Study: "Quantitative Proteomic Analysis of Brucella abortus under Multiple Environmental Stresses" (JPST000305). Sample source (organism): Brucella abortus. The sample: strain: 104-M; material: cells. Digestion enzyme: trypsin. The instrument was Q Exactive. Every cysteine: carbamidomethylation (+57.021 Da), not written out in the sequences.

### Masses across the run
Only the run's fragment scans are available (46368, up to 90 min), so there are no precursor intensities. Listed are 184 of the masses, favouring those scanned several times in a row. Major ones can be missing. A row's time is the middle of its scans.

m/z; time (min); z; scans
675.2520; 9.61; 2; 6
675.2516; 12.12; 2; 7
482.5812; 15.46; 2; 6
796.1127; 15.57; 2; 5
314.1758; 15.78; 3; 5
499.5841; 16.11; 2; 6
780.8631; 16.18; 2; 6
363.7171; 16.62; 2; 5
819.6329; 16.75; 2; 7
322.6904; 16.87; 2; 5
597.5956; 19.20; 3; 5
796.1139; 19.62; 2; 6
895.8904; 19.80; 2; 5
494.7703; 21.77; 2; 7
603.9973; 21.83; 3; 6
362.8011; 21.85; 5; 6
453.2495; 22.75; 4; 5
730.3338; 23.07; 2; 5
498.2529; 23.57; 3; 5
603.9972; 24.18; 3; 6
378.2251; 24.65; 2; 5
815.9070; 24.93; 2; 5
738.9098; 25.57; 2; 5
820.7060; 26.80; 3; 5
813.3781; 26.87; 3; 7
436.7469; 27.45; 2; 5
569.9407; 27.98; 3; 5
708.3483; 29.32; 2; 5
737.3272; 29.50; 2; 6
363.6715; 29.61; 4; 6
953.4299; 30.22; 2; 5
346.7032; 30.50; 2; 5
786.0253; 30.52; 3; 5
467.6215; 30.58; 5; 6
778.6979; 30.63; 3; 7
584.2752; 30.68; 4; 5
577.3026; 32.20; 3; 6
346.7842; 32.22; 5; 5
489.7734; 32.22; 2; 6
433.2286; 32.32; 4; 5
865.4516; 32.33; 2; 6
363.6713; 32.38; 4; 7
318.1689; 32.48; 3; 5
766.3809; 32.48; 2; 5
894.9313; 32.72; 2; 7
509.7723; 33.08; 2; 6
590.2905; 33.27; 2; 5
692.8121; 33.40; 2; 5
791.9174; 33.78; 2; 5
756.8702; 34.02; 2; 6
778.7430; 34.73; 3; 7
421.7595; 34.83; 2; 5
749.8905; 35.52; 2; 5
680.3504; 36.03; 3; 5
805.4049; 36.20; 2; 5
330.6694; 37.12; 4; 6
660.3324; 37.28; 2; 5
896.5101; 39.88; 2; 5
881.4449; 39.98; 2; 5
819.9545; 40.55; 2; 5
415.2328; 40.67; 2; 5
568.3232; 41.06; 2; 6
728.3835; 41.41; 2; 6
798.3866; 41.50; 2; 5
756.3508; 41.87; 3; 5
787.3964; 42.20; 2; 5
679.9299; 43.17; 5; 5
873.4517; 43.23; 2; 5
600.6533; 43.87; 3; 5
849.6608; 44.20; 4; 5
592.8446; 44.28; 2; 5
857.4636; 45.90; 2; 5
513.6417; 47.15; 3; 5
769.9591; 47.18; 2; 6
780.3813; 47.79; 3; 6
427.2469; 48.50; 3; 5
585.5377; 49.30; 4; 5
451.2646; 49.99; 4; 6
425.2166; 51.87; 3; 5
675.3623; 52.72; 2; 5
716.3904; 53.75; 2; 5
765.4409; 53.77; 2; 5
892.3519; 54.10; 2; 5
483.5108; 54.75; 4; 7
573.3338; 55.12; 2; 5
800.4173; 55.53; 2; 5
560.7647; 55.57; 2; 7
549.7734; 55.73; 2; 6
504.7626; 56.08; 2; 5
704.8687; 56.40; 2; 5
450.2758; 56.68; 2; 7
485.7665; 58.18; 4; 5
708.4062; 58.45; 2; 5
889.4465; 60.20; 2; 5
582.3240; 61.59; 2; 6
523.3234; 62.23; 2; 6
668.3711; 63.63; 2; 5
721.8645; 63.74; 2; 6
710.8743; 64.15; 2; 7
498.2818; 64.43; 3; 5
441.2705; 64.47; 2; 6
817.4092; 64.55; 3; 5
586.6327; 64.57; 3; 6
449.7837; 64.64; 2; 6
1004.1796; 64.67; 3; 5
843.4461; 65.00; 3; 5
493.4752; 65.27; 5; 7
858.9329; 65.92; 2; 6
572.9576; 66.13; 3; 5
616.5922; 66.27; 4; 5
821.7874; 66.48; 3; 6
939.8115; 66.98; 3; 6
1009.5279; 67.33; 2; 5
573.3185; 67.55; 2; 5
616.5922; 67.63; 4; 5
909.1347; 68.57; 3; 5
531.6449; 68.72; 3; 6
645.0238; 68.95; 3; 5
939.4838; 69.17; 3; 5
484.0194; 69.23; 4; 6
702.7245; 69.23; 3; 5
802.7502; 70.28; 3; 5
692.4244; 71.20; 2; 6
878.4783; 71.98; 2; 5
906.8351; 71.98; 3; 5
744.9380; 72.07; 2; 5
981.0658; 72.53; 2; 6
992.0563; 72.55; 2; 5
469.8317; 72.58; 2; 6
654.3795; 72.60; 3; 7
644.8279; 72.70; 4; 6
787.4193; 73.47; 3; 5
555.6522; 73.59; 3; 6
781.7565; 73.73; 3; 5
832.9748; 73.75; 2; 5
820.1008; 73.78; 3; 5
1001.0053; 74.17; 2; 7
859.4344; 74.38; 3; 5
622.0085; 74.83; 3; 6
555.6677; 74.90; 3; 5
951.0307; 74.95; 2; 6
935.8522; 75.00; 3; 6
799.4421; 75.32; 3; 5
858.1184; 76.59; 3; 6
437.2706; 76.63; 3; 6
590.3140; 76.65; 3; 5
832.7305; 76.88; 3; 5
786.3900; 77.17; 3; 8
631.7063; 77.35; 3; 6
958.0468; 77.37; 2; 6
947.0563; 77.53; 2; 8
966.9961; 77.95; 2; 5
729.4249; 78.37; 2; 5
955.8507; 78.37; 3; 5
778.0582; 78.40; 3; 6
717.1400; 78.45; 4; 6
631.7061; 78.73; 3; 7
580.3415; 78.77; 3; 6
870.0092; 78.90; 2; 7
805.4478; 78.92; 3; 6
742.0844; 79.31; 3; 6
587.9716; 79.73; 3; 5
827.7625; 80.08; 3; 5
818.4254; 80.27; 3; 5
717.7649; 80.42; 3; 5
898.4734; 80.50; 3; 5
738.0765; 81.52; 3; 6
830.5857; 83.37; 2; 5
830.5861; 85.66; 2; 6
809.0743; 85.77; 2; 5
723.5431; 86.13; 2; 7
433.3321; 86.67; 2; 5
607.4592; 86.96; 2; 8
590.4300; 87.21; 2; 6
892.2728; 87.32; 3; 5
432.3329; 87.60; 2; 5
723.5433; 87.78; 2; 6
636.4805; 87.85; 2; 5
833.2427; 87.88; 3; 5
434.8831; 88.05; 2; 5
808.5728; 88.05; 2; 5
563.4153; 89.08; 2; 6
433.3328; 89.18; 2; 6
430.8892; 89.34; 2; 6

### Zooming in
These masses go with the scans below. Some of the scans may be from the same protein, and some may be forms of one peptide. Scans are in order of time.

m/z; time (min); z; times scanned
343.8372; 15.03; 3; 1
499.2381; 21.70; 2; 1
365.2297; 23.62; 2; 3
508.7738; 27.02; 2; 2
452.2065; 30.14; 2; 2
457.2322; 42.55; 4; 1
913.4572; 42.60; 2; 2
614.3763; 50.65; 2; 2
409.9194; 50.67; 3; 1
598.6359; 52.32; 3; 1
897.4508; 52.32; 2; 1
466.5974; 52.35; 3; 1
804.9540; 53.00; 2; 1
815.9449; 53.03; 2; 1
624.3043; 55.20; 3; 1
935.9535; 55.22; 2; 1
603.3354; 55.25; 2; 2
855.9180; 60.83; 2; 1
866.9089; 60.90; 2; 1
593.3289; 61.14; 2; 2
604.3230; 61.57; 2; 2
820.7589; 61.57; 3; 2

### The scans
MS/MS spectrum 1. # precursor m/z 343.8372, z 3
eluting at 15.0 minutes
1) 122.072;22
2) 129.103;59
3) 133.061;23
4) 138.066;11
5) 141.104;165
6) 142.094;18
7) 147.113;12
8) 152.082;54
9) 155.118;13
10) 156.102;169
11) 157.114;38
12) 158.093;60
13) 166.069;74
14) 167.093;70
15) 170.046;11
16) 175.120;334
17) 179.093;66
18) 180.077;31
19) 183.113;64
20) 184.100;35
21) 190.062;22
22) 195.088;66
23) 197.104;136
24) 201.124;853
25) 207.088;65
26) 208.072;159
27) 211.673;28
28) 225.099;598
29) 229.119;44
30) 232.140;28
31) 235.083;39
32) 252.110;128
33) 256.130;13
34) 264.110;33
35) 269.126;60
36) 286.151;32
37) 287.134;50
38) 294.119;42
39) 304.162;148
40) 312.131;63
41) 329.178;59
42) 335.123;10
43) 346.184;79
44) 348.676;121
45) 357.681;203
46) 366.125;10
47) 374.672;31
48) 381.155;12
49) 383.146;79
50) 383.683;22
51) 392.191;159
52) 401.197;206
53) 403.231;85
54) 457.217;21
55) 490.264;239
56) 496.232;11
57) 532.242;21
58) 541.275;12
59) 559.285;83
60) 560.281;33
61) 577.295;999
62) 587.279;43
Proposed peptides:
1. DISHSSVER (0.99)
Peak assignments: 175.120 y1, 304.162 y2, 403.231 y3, 490.264 y4, 577.295 y5, 357.681 y6(2+), 401.197 y7(2+), 229.119 b2, 158.093 y1-NH3, 286.151 y2-H2O, 287.134 y2-NH3, 559.285 y5-H2O, 348.676 y6-H2O(2+), 392.191 y7-H2O(2+), 201.124 a2, 197.104 internal SH-CO, 207.088 internal SH-H2O, 225.099 internal SH, 294.119 internal SHS-H2O, 312.131 internal SHS

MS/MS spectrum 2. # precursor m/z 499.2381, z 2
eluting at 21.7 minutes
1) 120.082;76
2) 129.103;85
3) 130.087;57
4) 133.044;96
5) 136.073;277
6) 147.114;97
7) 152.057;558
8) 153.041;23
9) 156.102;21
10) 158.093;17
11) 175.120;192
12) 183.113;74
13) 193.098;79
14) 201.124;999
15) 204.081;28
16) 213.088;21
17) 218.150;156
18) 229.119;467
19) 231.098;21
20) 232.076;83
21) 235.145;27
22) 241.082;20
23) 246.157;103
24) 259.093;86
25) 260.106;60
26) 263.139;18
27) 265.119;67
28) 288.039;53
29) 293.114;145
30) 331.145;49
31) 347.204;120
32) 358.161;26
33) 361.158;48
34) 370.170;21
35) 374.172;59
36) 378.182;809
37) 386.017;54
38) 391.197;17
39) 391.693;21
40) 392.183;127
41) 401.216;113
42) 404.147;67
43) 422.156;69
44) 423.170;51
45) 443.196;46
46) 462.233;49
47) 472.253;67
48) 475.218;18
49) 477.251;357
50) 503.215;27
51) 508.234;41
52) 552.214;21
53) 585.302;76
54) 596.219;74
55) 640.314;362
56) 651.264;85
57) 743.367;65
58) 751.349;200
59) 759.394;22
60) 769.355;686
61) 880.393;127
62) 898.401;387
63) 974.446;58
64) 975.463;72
Proposed peptides:
1. VEEYVCAK (0.99)
Peak assignments: 147.114 y1, 218.150 y2, 378.182 y3, 477.251 y4, 640.314 y5, 769.355 y6, 898.401 y7, 229.119 b2, 358.161 b3, 129.103 y1-H2O, 130.087 y1-NH3, 361.158 y3-NH3, 751.349 y6-H2O, 880.393 y7-H2O, 503.215 b4-H2O, 201.124 a2, 204.081 internal CA-CO, 231.098 internal EE-CO, 232.076 internal CA, 235.145 internal YV-CO, 241.082 internal EE-H2O, 259.093 internal EE, 260.106 internal VC, 263.139 internal YV, 265.119 internal EY-CO, 293.114 internal EY, 331.145 internal VCA, 374.172 internal EYV-H2O, 392.183 internal EYV, 404.147 internal EEY-H2O, 422.156 internal EEY, 423.170 internal YVC, 552.214 internal EYVC, 133.044 C(cam) immonium

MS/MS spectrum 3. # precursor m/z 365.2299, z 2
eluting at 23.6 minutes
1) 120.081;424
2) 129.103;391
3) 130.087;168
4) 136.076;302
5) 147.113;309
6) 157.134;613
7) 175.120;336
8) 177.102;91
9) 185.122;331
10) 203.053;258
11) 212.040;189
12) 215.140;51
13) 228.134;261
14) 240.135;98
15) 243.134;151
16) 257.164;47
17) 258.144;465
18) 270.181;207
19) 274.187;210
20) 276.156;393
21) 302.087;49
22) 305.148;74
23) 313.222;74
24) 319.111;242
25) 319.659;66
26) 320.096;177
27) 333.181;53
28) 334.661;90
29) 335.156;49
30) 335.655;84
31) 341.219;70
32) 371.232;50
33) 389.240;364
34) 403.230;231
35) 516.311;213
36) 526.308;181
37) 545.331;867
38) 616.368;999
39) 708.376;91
Proposed peptides:
1. LAGVIEK (0.99)
Peak assignments: 147.113 y1, 276.156 y2, 389.240 y3, 545.331 y5, 616.368 y6, 341.219 b4, 129.103 y1-H2O, 130.087 y1-NH3, 258.144 y2-H2O, 371.232 y3-H2O, 157.134 a2, 313.222 a4, 215.140 internal IE-CO, 228.134 internal AGV, 243.134 internal IE, 270.181 internal GVI

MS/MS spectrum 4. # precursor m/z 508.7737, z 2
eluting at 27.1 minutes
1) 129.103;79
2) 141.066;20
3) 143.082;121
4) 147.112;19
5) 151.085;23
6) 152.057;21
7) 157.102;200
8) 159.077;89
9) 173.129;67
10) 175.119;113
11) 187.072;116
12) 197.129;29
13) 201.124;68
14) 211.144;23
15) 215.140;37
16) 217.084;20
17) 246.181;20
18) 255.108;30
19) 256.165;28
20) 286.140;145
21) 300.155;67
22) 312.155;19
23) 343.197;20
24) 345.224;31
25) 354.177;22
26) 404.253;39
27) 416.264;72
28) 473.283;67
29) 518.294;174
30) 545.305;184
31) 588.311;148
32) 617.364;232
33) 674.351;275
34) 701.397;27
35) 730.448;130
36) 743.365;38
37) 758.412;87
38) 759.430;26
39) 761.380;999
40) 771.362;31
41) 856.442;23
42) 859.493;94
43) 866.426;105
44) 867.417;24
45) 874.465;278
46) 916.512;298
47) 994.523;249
Proposed peptides:
1. AALSEEQIR (0.99)
Peak assignments: 175.119 y1, 416.264 y3, 545.305 y4, 674.351 y5, 761.380 y6, 874.465 y7, 143.082 b2, 256.165 b3, 343.197 b4, 743.365 y6-H2O, 173.129 internal LS-CO, 201.124 internal LS, 217.084 internal SE
Apparently also in the isolation window: VGEIVNGTVK [z=2] - 147.112 y1, 246.181 y2, 286.140 b3, 404.253 y4, 518.294 y5, 617.364 y6, 730.448 y7, 859.493 y8, 916.512 y9

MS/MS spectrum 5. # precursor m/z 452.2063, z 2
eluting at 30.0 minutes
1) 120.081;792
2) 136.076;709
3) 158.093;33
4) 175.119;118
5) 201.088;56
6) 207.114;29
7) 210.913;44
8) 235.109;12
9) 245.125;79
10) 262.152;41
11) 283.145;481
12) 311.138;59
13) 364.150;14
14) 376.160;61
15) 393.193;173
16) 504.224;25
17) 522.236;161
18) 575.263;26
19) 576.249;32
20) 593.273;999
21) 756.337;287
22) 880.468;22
Proposed peptides:
1. FYAEMSR (0.99)
Peak assignments: 175.119 y1, 262.152 y2, 393.193 y3, 522.236 y4, 593.273 y5, 756.337 y6, 311.138 b2, 158.093 y1-NH3, 245.125 y2-NH3, 504.224 y4-H2O, 575.263 y5-H2O, 576.249 y5-NH3, 283.145 a2, 201.088 internal AE, 207.114 internal YA-CO, 235.109 internal YA, 364.150 internal YAE, 120.081 F immonium, 136.076 Y immonium

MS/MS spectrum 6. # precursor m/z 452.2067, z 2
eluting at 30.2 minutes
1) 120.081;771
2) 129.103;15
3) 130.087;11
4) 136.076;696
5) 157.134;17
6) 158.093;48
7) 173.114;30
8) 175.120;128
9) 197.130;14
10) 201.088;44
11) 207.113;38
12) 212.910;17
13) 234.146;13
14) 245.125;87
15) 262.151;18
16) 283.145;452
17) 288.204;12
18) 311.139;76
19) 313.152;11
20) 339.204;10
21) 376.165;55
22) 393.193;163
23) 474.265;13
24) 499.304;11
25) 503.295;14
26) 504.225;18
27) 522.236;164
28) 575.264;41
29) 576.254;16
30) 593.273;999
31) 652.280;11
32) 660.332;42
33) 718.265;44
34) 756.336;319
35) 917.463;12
The same precursor as scan 5 and at about the same time. Shared peaks include scan 5's b2, y1, y2, y3, y4, y5 and y6.
Proposed peptides:
1. FYAEMSR (0.99)
Peak assignments: 175.120 y1, 262.151 y2, 393.193 y3, 522.236 y4, 593.273 y5, 756.336 y6, 311.139 b2, 158.093 y1-NH3, 245.125 y2-NH3, 376.165 y3-NH3, 504.225 y4-H2O, 575.264 y5-H2O, 576.254 y5-NH3, 283.145 a2, 201.088 internal AE, 120.081 F immonium, 136.076 Y immonium

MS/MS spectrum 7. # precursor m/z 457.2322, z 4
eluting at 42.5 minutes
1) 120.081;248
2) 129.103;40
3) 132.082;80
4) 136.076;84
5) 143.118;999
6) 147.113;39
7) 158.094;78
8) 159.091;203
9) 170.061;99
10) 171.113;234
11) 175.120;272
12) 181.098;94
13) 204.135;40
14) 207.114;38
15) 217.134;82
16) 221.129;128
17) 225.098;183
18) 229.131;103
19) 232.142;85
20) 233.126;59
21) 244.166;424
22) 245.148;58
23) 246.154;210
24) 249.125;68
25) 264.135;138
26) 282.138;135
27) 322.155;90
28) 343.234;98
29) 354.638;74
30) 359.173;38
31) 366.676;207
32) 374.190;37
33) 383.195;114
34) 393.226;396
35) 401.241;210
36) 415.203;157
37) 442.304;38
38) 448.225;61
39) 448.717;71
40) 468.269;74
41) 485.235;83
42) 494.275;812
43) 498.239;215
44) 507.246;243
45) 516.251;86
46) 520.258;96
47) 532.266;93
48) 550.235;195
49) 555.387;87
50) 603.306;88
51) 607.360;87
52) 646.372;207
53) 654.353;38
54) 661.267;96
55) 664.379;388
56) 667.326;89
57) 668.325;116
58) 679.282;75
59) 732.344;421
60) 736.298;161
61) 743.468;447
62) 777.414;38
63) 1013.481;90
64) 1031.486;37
Proposed peptides:
1. SHGIHAEPTTMGLTFAR (0.99)
Peak assignments: 175.120 y1, 246.154 y2, 393.226 y3, 494.275 y4, 607.360 y5, 664.379 y6, 225.098 b2, 532.266 b5, 603.306 b6, 732.344 b7, 366.676 b7(2+), 415.203 b8(2+), 1031.486 b10, 516.251 b10(2+), 158.094 y1-NH3, 229.131 y2-NH3, 646.372 y6-H2O, 777.414 y7-H2O, 1013.481 b10-H2O, 507.246 b10-H2O(2+), 143.118 internal GI-CO, 171.113 internal GI, 221.129 internal TF-CO, 249.125 internal TF, 120.081 F immonium

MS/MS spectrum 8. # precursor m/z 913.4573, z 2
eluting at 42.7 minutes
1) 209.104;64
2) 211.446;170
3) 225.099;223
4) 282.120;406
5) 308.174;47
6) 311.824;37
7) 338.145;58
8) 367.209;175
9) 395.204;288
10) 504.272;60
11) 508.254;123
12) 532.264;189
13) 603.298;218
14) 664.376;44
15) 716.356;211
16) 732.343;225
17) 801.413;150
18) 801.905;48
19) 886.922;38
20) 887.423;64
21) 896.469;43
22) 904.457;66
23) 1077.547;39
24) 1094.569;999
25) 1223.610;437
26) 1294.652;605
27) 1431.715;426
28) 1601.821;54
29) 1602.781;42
Same neutral mass as scan 7, in a different charge state and at about the same time. Recurring here: scan 7's b2, b5, b6, b7 and y6.
Proposed peptides:
1. SHGIHAEPTTMGLTFAR (0.99)
Peak assignments: 664.376 y6, 896.469 y8, 1094.569 y10, 1223.610 y11, 1294.652 y12, 1431.715 y13, 716.356 y13(2+), 1601.821 y15, 801.413 y15(2+), 225.099 b2, 282.120 b3, 395.204 b4, 532.264 b5, 603.298 b6, 732.343 b7, 1077.547 y10-NH3, 367.209 a4, 504.272 a5, 904.457 prec-H2O(2+), 209.104 internal HA, 308.174 internal HGI, 338.145 internal HAE

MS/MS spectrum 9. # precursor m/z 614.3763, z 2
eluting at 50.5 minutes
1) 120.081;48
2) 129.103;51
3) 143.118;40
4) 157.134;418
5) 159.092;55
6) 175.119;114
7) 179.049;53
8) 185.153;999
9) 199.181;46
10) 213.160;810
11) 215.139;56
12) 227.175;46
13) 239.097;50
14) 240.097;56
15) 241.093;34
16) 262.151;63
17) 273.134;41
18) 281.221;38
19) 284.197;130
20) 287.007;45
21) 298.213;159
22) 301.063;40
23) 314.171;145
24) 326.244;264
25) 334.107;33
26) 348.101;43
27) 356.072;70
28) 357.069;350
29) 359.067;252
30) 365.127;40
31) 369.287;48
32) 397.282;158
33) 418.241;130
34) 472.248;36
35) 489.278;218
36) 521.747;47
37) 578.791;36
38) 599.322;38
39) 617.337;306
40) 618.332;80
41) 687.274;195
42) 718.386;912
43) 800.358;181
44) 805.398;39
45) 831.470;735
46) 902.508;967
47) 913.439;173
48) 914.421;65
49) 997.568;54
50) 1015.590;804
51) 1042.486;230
Proposed peptides:
1. VLLALTQAGVSR (0.99)
Peak assignments: 175.119 y1, 262.151 y2, 418.241 y4, 489.278 y5, 617.337 y6, 718.386 y7, 831.470 y8, 902.508 y9, 1015.590 y10, 213.160 b2, 326.244 b3, 397.282 b4, 472.248 y5-NH3, 599.322 y6-H2O, 369.287 a4, 199.181 internal LL-CO, 215.139 internal LT, 227.175 internal LL, 298.213 internal LLA

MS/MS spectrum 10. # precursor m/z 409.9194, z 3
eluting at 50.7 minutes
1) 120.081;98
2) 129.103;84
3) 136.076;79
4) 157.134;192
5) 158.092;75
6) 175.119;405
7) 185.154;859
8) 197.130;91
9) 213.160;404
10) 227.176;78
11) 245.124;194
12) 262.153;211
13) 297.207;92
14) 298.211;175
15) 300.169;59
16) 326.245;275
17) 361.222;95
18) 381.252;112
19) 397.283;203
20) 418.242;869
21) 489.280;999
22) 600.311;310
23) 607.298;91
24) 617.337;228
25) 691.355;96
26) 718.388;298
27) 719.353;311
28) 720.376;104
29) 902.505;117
The same neutral mass as scan 9, in a different charge state and at about the same time. Recurring here: that scan's b4, y1, y2, y4, y5, y6, y7 and y9.
Proposed peptides:
1. VLLALTQAGVSR (0.99)
Peak assignments: 175.119 y1, 262.153 y2, 361.222 y3, 418.242 y4, 489.280 y5, 617.337 y6, 718.388 y7, 902.505 y9, 213.160 b2, 326.245 b3, 397.283 b4, 158.092 y1-NH3, 245.124 y2-NH3, 600.311 y6-NH3, 300.169 y6-H2O(2+), 227.176 internal LL, 298.211 internal LLA

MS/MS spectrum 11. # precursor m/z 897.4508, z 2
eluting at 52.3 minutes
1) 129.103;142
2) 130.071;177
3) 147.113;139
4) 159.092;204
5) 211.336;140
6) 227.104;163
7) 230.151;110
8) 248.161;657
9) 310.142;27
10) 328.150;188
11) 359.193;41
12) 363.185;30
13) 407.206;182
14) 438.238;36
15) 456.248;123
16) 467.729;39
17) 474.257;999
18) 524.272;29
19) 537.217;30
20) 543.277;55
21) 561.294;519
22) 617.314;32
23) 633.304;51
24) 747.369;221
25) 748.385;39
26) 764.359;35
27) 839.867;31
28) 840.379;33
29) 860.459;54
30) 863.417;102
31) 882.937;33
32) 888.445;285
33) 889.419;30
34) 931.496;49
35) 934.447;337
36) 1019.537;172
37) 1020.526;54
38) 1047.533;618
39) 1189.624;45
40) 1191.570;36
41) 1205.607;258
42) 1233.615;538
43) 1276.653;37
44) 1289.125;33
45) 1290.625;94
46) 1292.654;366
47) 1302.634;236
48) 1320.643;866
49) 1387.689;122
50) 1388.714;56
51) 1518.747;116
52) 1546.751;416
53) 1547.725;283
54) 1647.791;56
Proposed peptides:
1. YSRPEMVAIWSPETK (0.99)
Peak assignments: 147.113 y1, 248.161 y2, 474.257 y4, 561.294 y5, 747.369 y6, 860.459 y7, 931.496 y8, 1290.625 y11, 1387.689 y12, 407.206 b3, 633.304 b5, 764.359 b6, 863.417 b7, 934.447 b8, 467.729 b8(2+), 1047.533 b9, 524.272 b9(2+), 1233.615 b10, 617.314 b10(2+), 1320.643 b11, 1546.751 b13, 1647.791 b14, 129.103 y1-H2O, 230.151 y2-H2O, 359.193 y3-H2O, 456.248 y4-H2O, 543.277 y5-H2O, 1302.634 b11-H2O, 1019.537 a9, 1292.654 a11, 1518.747 a13, 888.445 prec-H2O(2+), 227.104 internal PE, 310.142 internal PET-H2O, 328.150 internal PET, 159.092 W immonium

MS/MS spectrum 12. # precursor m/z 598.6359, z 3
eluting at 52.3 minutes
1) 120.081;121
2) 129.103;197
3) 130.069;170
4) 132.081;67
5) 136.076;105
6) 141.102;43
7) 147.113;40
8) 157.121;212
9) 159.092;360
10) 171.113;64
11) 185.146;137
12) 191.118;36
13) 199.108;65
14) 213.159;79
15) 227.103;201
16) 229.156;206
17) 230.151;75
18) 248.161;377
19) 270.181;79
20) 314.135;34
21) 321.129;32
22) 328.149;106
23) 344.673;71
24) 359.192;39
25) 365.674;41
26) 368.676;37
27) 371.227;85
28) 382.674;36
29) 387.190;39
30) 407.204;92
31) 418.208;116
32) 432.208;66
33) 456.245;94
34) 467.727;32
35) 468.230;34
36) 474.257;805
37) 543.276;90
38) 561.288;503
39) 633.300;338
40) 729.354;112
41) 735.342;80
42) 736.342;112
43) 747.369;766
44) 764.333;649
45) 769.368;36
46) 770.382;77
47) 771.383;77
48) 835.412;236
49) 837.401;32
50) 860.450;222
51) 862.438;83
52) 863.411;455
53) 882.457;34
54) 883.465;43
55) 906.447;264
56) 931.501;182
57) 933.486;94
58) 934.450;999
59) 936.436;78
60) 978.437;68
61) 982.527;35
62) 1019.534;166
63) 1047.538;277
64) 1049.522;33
Same neutral mass as scan 11, in a different charge state and at about the same time. Shared peaks include that scan's b9, y1, y2, y4, y5, y6, y7 and y8.
Proposed peptides:
1. YSRPEMVAIWSPETK (0.99)
Peak assignments: 147.113 y1, 248.161 y2, 474.257 y4, 561.288 y5, 747.369 y6, 860.450 y7, 931.501 y8, 407.204 b3, 633.300 b5, 764.333 b6, 382.674 b6(2+), 863.411 b7, 432.208 b7(2+), 934.450 b8, 467.727 b8(2+), 1047.538 b9, 129.103 y1-H2O, 230.151 y2-H2O, 359.192 y3-H2O, 456.245 y4-H2O, 543.276 y5-H2O, 729.354 y6-H2O, 365.674 y6-NH3(2+), 736.342 a6, 835.412 a7, 906.447 a8, 1019.534 a9, 171.113 internal VA, 199.108 internal PE-CO, 227.103 internal PE, 314.135 internal SPE, 328.149 internal PET, 136.076 Y immonium, 159.092 W immonium, 468.230 b8(2+) iso1

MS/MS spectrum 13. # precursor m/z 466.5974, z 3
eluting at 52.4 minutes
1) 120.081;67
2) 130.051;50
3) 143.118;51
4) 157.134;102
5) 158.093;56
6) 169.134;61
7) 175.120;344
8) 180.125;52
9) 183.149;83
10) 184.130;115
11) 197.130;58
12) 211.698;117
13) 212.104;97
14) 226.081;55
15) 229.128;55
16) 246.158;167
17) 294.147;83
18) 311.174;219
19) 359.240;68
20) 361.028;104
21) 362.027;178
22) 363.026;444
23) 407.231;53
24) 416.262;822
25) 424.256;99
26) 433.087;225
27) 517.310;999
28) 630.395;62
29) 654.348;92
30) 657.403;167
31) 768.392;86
Proposed peptides:
1. NPVLTENLTGLAR (0.99)
Peak assignments: 175.120 y1, 246.158 y2, 359.240 y3, 180.125 y3(2+), 416.262 y4, 517.310 y5, 630.395 y6, 212.104 b2, 311.174 b3, 424.256 b4, 654.348 b6, 768.392 b7, 158.093 y1-NH3, 229.128 y2-NH3, 294.147 b3-NH3, 407.231 b4-NH3, 169.134 internal PV-CO, 197.130 internal PV

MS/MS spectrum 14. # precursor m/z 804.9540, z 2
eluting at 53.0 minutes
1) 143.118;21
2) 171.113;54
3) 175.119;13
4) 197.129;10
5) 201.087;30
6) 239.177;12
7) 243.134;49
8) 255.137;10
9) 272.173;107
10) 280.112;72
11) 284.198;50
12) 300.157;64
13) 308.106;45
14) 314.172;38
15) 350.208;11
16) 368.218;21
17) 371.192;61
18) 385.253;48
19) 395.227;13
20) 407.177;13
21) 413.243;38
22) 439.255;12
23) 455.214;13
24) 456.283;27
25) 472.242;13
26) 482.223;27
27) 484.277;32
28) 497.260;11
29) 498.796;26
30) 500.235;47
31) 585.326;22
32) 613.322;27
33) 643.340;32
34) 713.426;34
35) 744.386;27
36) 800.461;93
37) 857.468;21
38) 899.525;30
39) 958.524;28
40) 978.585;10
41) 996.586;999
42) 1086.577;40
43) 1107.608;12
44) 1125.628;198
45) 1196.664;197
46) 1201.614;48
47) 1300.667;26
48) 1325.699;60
Proposed peptides:
1. LGLEAEPVSTQVIPR (0.99)
Peak assignments: 175.119 y1, 272.173 y2, 385.253 y3, 713.426 y6, 800.461 y7, 899.525 y8, 996.586 y9, 498.796 y9(2+), 1125.628 y10, 1196.664 y11, 1325.699 y12, 171.113 b2, 284.198 b3, 413.243 b4, 484.277 b5, 613.322 b6, 978.585 y9-H2O, 1107.608 y10-H2O, 395.227 b4-H2O, 143.118 a2, 456.283 a5, 585.326 a6, 197.129 internal PV, 201.087 internal EA, 243.134 internal LE, 300.157 internal GLE, 314.172 internal LEA, 371.192 internal GLEA
Apparently also in the isolation window: CFVDGATLTPEEIR [z=2] - 308.106 b2, 407.177 b3, 643.340 y5, 744.386 y6, 857.468 y7, 958.524 y8, 1086.577 y10, 1201.614 y11, 1300.667 y12

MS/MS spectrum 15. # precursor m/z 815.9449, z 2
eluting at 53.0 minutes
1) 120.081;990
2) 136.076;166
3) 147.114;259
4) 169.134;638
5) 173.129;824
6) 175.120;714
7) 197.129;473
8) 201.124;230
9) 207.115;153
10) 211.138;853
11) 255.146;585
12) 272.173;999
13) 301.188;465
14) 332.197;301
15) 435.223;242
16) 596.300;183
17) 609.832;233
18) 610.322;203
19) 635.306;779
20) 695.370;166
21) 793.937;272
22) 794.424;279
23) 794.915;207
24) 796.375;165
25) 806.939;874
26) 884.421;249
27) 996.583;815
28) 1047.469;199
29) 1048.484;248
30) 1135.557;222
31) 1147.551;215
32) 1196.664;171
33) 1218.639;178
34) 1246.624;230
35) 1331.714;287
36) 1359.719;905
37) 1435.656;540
Proposed peptides:
1. LGLEAEPVSTQVIPR + a sodium ion in place of a proton (+21.982 Da) (site open) (0.40)
Peak assignments: 175.120 y1, 272.173 y2, 996.583 y9, 1196.664 y11, 435.223 b4, 635.306 b6, 1147.551 b11, 1246.624 b12, 1359.719 b13, 255.146 y2-NH3, 1218.639 a12, 806.939 prec-H2O(2+), 169.134 internal PV-CO, 197.129 internal PV

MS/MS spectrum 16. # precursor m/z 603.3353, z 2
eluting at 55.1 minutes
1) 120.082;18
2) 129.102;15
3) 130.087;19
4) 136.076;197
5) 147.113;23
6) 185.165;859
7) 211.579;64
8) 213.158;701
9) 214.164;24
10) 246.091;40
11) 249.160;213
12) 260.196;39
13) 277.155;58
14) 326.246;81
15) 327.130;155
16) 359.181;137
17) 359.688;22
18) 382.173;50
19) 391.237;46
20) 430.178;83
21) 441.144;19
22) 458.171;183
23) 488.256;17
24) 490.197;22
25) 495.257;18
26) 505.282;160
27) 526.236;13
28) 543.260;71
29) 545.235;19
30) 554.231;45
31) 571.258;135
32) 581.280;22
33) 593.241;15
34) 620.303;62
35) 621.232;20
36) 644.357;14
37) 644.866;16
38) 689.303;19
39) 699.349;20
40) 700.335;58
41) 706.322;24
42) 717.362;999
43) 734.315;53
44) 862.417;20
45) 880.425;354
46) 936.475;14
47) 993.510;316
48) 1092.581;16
Proposed peptides:
1. LVIYPDNMLK (0.99)
Peak assignments: 147.113 y1, 260.196 y2, 391.237 y3, 505.282 y4, 620.303 y5, 717.362 y6, 359.181 y6(2+), 880.425 y7, 993.510 y8, 1092.581 y9, 213.158 b2, 326.246 b3, 129.102 y1-H2O, 130.087 y1-NH3, 488.256 y4-NH3, 699.349 y6-H2O, 700.335 y6-NH3, 862.417 y7-H2O, 185.165 a2, 246.091 internal NM, 249.160 internal IY-CO, 277.155 internal IY, 327.130 internal PDN, 458.171 internal PDNM, 490.197 internal YPDN, 571.258 internal PDNML, 136.076 Y immonium, 214.164 b2 iso1

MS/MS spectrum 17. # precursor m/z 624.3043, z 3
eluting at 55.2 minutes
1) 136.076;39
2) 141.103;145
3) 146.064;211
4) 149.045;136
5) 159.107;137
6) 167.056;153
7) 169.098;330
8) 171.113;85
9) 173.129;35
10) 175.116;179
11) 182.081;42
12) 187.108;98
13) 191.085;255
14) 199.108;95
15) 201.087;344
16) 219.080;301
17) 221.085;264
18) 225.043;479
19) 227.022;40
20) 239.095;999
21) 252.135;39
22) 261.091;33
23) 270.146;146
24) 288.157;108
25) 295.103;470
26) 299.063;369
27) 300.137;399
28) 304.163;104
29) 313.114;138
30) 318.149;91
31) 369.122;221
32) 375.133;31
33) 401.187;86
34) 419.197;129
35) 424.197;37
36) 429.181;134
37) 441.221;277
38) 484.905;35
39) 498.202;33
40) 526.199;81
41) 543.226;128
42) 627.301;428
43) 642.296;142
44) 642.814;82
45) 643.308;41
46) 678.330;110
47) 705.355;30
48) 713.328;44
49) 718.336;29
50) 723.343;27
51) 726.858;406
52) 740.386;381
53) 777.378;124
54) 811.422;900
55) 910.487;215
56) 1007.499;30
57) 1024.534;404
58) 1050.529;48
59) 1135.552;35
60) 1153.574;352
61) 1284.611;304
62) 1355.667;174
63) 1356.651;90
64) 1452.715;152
Proposed peptides:
1. MSVTPAMENVALWHER (0.99)
Peak assignments: 304.163 y2, 441.221 y3, 627.301 y4, 740.386 y5, 811.422 y6, 910.487 y7, 1024.534 y8, 1153.574 y9, 1284.611 y10, 642.814 y10(2+), 1355.667 y11, 678.330 y11(2+), 1452.715 y12, 726.858 y12(2+), 777.378 y13(2+), 219.080 b2, 318.149 b3, 419.197 b4, 718.336 b7, 424.197 y3-NH3, 1007.499 y8-NH3, 300.137 b3-H2O, 401.187 b4-H2O, 191.085 a2, 141.103 internal PA-CO, 169.098 internal PA, 171.113 internal VA, 187.108 internal SV, 199.108 internal TP, 252.135 internal TPA-H2O, 261.091 internal ME, 270.146 internal TPA, 288.157 internal SVT, 375.133 internal MEN, 429.181 internal PAME, 543.226 internal PAMEN, 642.296 internal PAMENV

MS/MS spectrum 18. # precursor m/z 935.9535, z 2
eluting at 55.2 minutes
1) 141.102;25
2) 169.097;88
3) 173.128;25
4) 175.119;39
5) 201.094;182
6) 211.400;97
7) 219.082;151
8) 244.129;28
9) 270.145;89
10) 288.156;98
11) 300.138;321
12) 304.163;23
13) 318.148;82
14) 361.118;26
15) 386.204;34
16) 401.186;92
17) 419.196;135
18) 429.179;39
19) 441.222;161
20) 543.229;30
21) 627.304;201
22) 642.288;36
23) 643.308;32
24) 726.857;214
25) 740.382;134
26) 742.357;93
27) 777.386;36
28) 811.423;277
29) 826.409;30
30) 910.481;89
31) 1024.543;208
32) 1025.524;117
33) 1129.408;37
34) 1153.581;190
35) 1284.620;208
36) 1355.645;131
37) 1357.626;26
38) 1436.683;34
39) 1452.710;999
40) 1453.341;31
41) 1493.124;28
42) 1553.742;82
The same neutral mass as scan 17, at another charge and at about the same time. Shared peaks include scan 17's y7, y8, y9, y10, y11, y12, y12(2+) and y13(2+).
Proposed peptides:
1. MSVTPAMENVALWHER (0.99)
Peak assignments: 175.119 y1, 304.163 y2, 441.222 y3, 627.304 y4, 740.382 y5, 811.423 y6, 910.481 y7, 1024.543 y8, 1153.581 y9, 1284.620 y10, 1355.645 y11, 1452.710 y12, 726.857 y12(2+), 1553.742 y13, 777.386 y13(2+), 219.082 b2, 318.148 b3, 419.196 b4, 300.138 b3-H2O, 401.186 b4-H2O, 141.102 internal PA-CO, 169.097 internal PA, 270.145 internal TPA, 288.156 internal SVT, 429.179 internal PAME, 543.229 internal PAMEN

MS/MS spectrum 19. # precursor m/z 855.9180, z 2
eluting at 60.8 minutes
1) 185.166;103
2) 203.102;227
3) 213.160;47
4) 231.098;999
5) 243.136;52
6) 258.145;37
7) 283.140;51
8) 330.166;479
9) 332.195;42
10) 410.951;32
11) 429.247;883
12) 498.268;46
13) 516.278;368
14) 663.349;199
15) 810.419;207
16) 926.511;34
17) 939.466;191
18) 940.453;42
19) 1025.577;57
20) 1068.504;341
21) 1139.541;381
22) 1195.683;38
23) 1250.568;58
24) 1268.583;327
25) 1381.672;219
Proposed peptides:
1. TEVLEAEEFFSPGQK (0.99)
Peak assignments: 332.195 y3, 429.247 y4, 516.278 y5, 663.349 y6, 810.419 y7, 939.466 y8, 1068.504 y9, 1139.541 y10, 1268.583 y11, 1381.672 y12, 231.098 b2, 330.166 b3, 258.145 y2-NH3, 498.268 y5-H2O, 1250.568 y11-H2O, 203.102 a2, 185.166 internal VL-CO, 213.160 internal VL, 243.136 internal LE, 283.140 internal PGQ

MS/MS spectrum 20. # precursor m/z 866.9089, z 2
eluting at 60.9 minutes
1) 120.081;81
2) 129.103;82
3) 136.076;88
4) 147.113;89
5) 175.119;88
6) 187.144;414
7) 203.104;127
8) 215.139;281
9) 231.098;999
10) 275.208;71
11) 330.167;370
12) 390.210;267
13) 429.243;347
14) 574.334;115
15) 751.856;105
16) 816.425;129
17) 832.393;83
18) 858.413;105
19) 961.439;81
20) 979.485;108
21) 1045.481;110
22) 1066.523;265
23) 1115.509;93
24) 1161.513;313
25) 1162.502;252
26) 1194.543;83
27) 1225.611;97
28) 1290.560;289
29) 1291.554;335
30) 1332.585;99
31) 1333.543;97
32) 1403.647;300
Relative to scan 19, this peptide measures about 21.98 Da heavier. The peaks in common include that scan's b2, b3 and y4. Shifted by that mass: scan 19's y8 to 961.439, y10 to 1161.513, y11 to 1290.560, y12 to 1403.647.
Proposed peptides:
1. TEVLEAEEFFSPGQK and a sodium ion in place of a proton (+21.982 Da), position not fixed by the fragments (0.90)
Peak assignments: 147.113 y1, 429.243 y4, 961.439 y8, 1161.513 y10, 1290.560 y11, 1403.647 y12, 751.856 y13(2+), 231.098 b2, 330.167 b3, 129.103 y1-H2O, 203.104 a2, 120.081 F immonium, 1291.554 y11 iso1

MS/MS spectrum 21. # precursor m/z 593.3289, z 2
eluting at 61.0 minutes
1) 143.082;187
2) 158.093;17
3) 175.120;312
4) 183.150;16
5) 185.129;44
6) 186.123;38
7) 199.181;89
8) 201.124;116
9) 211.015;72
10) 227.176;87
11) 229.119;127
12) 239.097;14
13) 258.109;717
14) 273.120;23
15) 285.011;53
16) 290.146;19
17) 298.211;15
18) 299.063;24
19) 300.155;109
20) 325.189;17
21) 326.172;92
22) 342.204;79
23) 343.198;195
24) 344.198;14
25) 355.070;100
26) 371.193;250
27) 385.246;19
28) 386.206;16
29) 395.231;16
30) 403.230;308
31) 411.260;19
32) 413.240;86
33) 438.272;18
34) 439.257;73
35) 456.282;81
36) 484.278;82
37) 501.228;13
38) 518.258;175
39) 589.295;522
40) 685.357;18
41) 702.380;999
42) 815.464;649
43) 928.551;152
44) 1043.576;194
Proposed peptides:
1. AADLLLADLDR (0.99)
Peak assignments: 175.120 y1, 290.146 y2, 403.230 y3, 518.258 y4, 589.295 y5, 702.380 y6, 815.464 y7, 928.551 y8, 1043.576 y9, 143.082 b2, 258.109 b3, 371.193 b4, 484.278 b5, 158.093 y1-NH3, 273.120 y2-NH3, 386.206 y3-NH3, 501.228 y4-NH3, 685.357 y6-NH3, 343.198 a4, 456.282 a5, 185.129 internal LA, 199.181 internal LL-CO, 201.124 internal DL-CO, 227.176 internal LL, 229.119 internal DL, 298.211 internal LLA, 300.155 internal ADL, 342.204 internal DLL, 413.240 internal ADLL

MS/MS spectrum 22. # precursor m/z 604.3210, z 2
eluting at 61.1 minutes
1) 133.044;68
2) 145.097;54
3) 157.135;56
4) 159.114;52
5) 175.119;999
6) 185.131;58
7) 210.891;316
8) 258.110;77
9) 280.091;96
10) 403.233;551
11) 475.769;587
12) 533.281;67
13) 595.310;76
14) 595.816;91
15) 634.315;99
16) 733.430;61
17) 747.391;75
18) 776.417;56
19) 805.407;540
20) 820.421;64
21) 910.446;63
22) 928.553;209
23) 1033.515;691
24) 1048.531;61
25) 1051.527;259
Proposed peptides: no reliable match

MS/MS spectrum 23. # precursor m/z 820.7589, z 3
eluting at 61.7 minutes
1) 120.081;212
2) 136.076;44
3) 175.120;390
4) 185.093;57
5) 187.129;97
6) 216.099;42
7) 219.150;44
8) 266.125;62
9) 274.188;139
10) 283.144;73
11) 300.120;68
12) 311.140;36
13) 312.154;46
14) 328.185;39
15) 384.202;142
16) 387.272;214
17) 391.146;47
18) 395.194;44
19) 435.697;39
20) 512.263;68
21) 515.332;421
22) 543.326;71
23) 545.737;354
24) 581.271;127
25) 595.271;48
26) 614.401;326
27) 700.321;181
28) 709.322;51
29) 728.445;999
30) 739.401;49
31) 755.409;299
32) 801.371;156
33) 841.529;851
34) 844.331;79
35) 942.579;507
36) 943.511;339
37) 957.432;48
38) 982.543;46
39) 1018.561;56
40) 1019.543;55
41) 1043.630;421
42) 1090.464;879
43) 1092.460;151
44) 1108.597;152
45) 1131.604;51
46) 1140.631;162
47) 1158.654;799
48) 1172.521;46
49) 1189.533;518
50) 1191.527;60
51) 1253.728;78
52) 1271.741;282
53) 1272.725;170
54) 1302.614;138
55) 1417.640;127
Proposed peptides:
1. FVHQGMTSSDVLDTTLNVQLVR (0.99)
Peak assignments: 175.120 y1, 274.188 y2, 387.272 y3, 515.332 y4, 614.401 y5, 728.445 y6, 841.529 y7, 942.579 y8, 1043.630 y9, 1158.654 y10, 1271.741 y11, 384.202 b3, 512.263 b4, 700.321 b6, 801.371 b7, 1090.464 b10, 545.737 b10(2+), 1189.533 b11, 595.271 b11(2+), 1302.614 b12, 1417.640 b13, 709.322 b13(2+), 1140.631 y10-H2O, 1253.728 y11-H2O, 435.697 b8-H2O(2+), 957.432 b9-H2O, 1172.521 b11-NH3, 219.150 a2, 266.125 internal HQ, 328.185 internal DVL, 391.146 internal TSSD, 120.081 F immonium

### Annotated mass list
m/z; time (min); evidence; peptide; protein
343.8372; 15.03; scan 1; DISHSSVER; purB
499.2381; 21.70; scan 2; VEEYVCAK; purB
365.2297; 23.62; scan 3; LAGVIEK; purB
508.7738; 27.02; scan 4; AALSEEQIR; purB
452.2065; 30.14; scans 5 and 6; FYAEMSR; purB
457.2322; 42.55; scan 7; SHGIHAEPTTMGLTFAR; purB
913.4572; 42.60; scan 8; SHGIHAEPTTMGLTFAR; purB
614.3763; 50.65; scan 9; VLLALTQAGVSR; purB
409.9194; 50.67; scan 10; VLLALTQAGVSR; purB
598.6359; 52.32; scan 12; YSRPEMVAIWSPETK; purB
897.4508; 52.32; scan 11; YSRPEMVAIWSPETK; purB
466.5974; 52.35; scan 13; NPVLTENLTGLAR; purB
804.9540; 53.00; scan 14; LGLEAEPVSTQVIPR; purB
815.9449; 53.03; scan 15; LGLEAEPVSTQVIPR with a sodium ion in place of a proton (+21.982 Da); the site is not settled (only a guess); purB, if the peptide is right
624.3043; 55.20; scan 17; MSVTPAMENVALWHER; purB
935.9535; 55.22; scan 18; MSVTPAMENVALWHER; purB
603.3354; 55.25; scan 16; LVIYPDNMLK; purB
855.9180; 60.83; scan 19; TEVLEAEEFFSPGQK; purB
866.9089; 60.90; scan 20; TEVLEAEEFFSPGQK + a sodium ion in place of a proton (+21.982 Da) (site open); purB
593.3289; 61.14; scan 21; AADLLLADLDR; purB
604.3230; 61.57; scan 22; not assigned; -
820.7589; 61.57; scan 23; FVHQGMTSSDVLDTTLNVQLVR; purB

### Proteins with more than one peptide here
- Scans 1, 2, 3, 4, 5, 6, 7, 8, 9, 10, 11, 12, 13, 14, 16, 17, 18, 19, 20, 21 and 23: 15 peptides of Adenylosuccinate lyase (purB, Q57DQ7). These scans cover residues 5-19, 90-122, 143-166, 197-219, 249-263, 273-285, 289-313, 330-346, 360-371 and 404-412 of its 433 residues. Scan 15 may belong here too.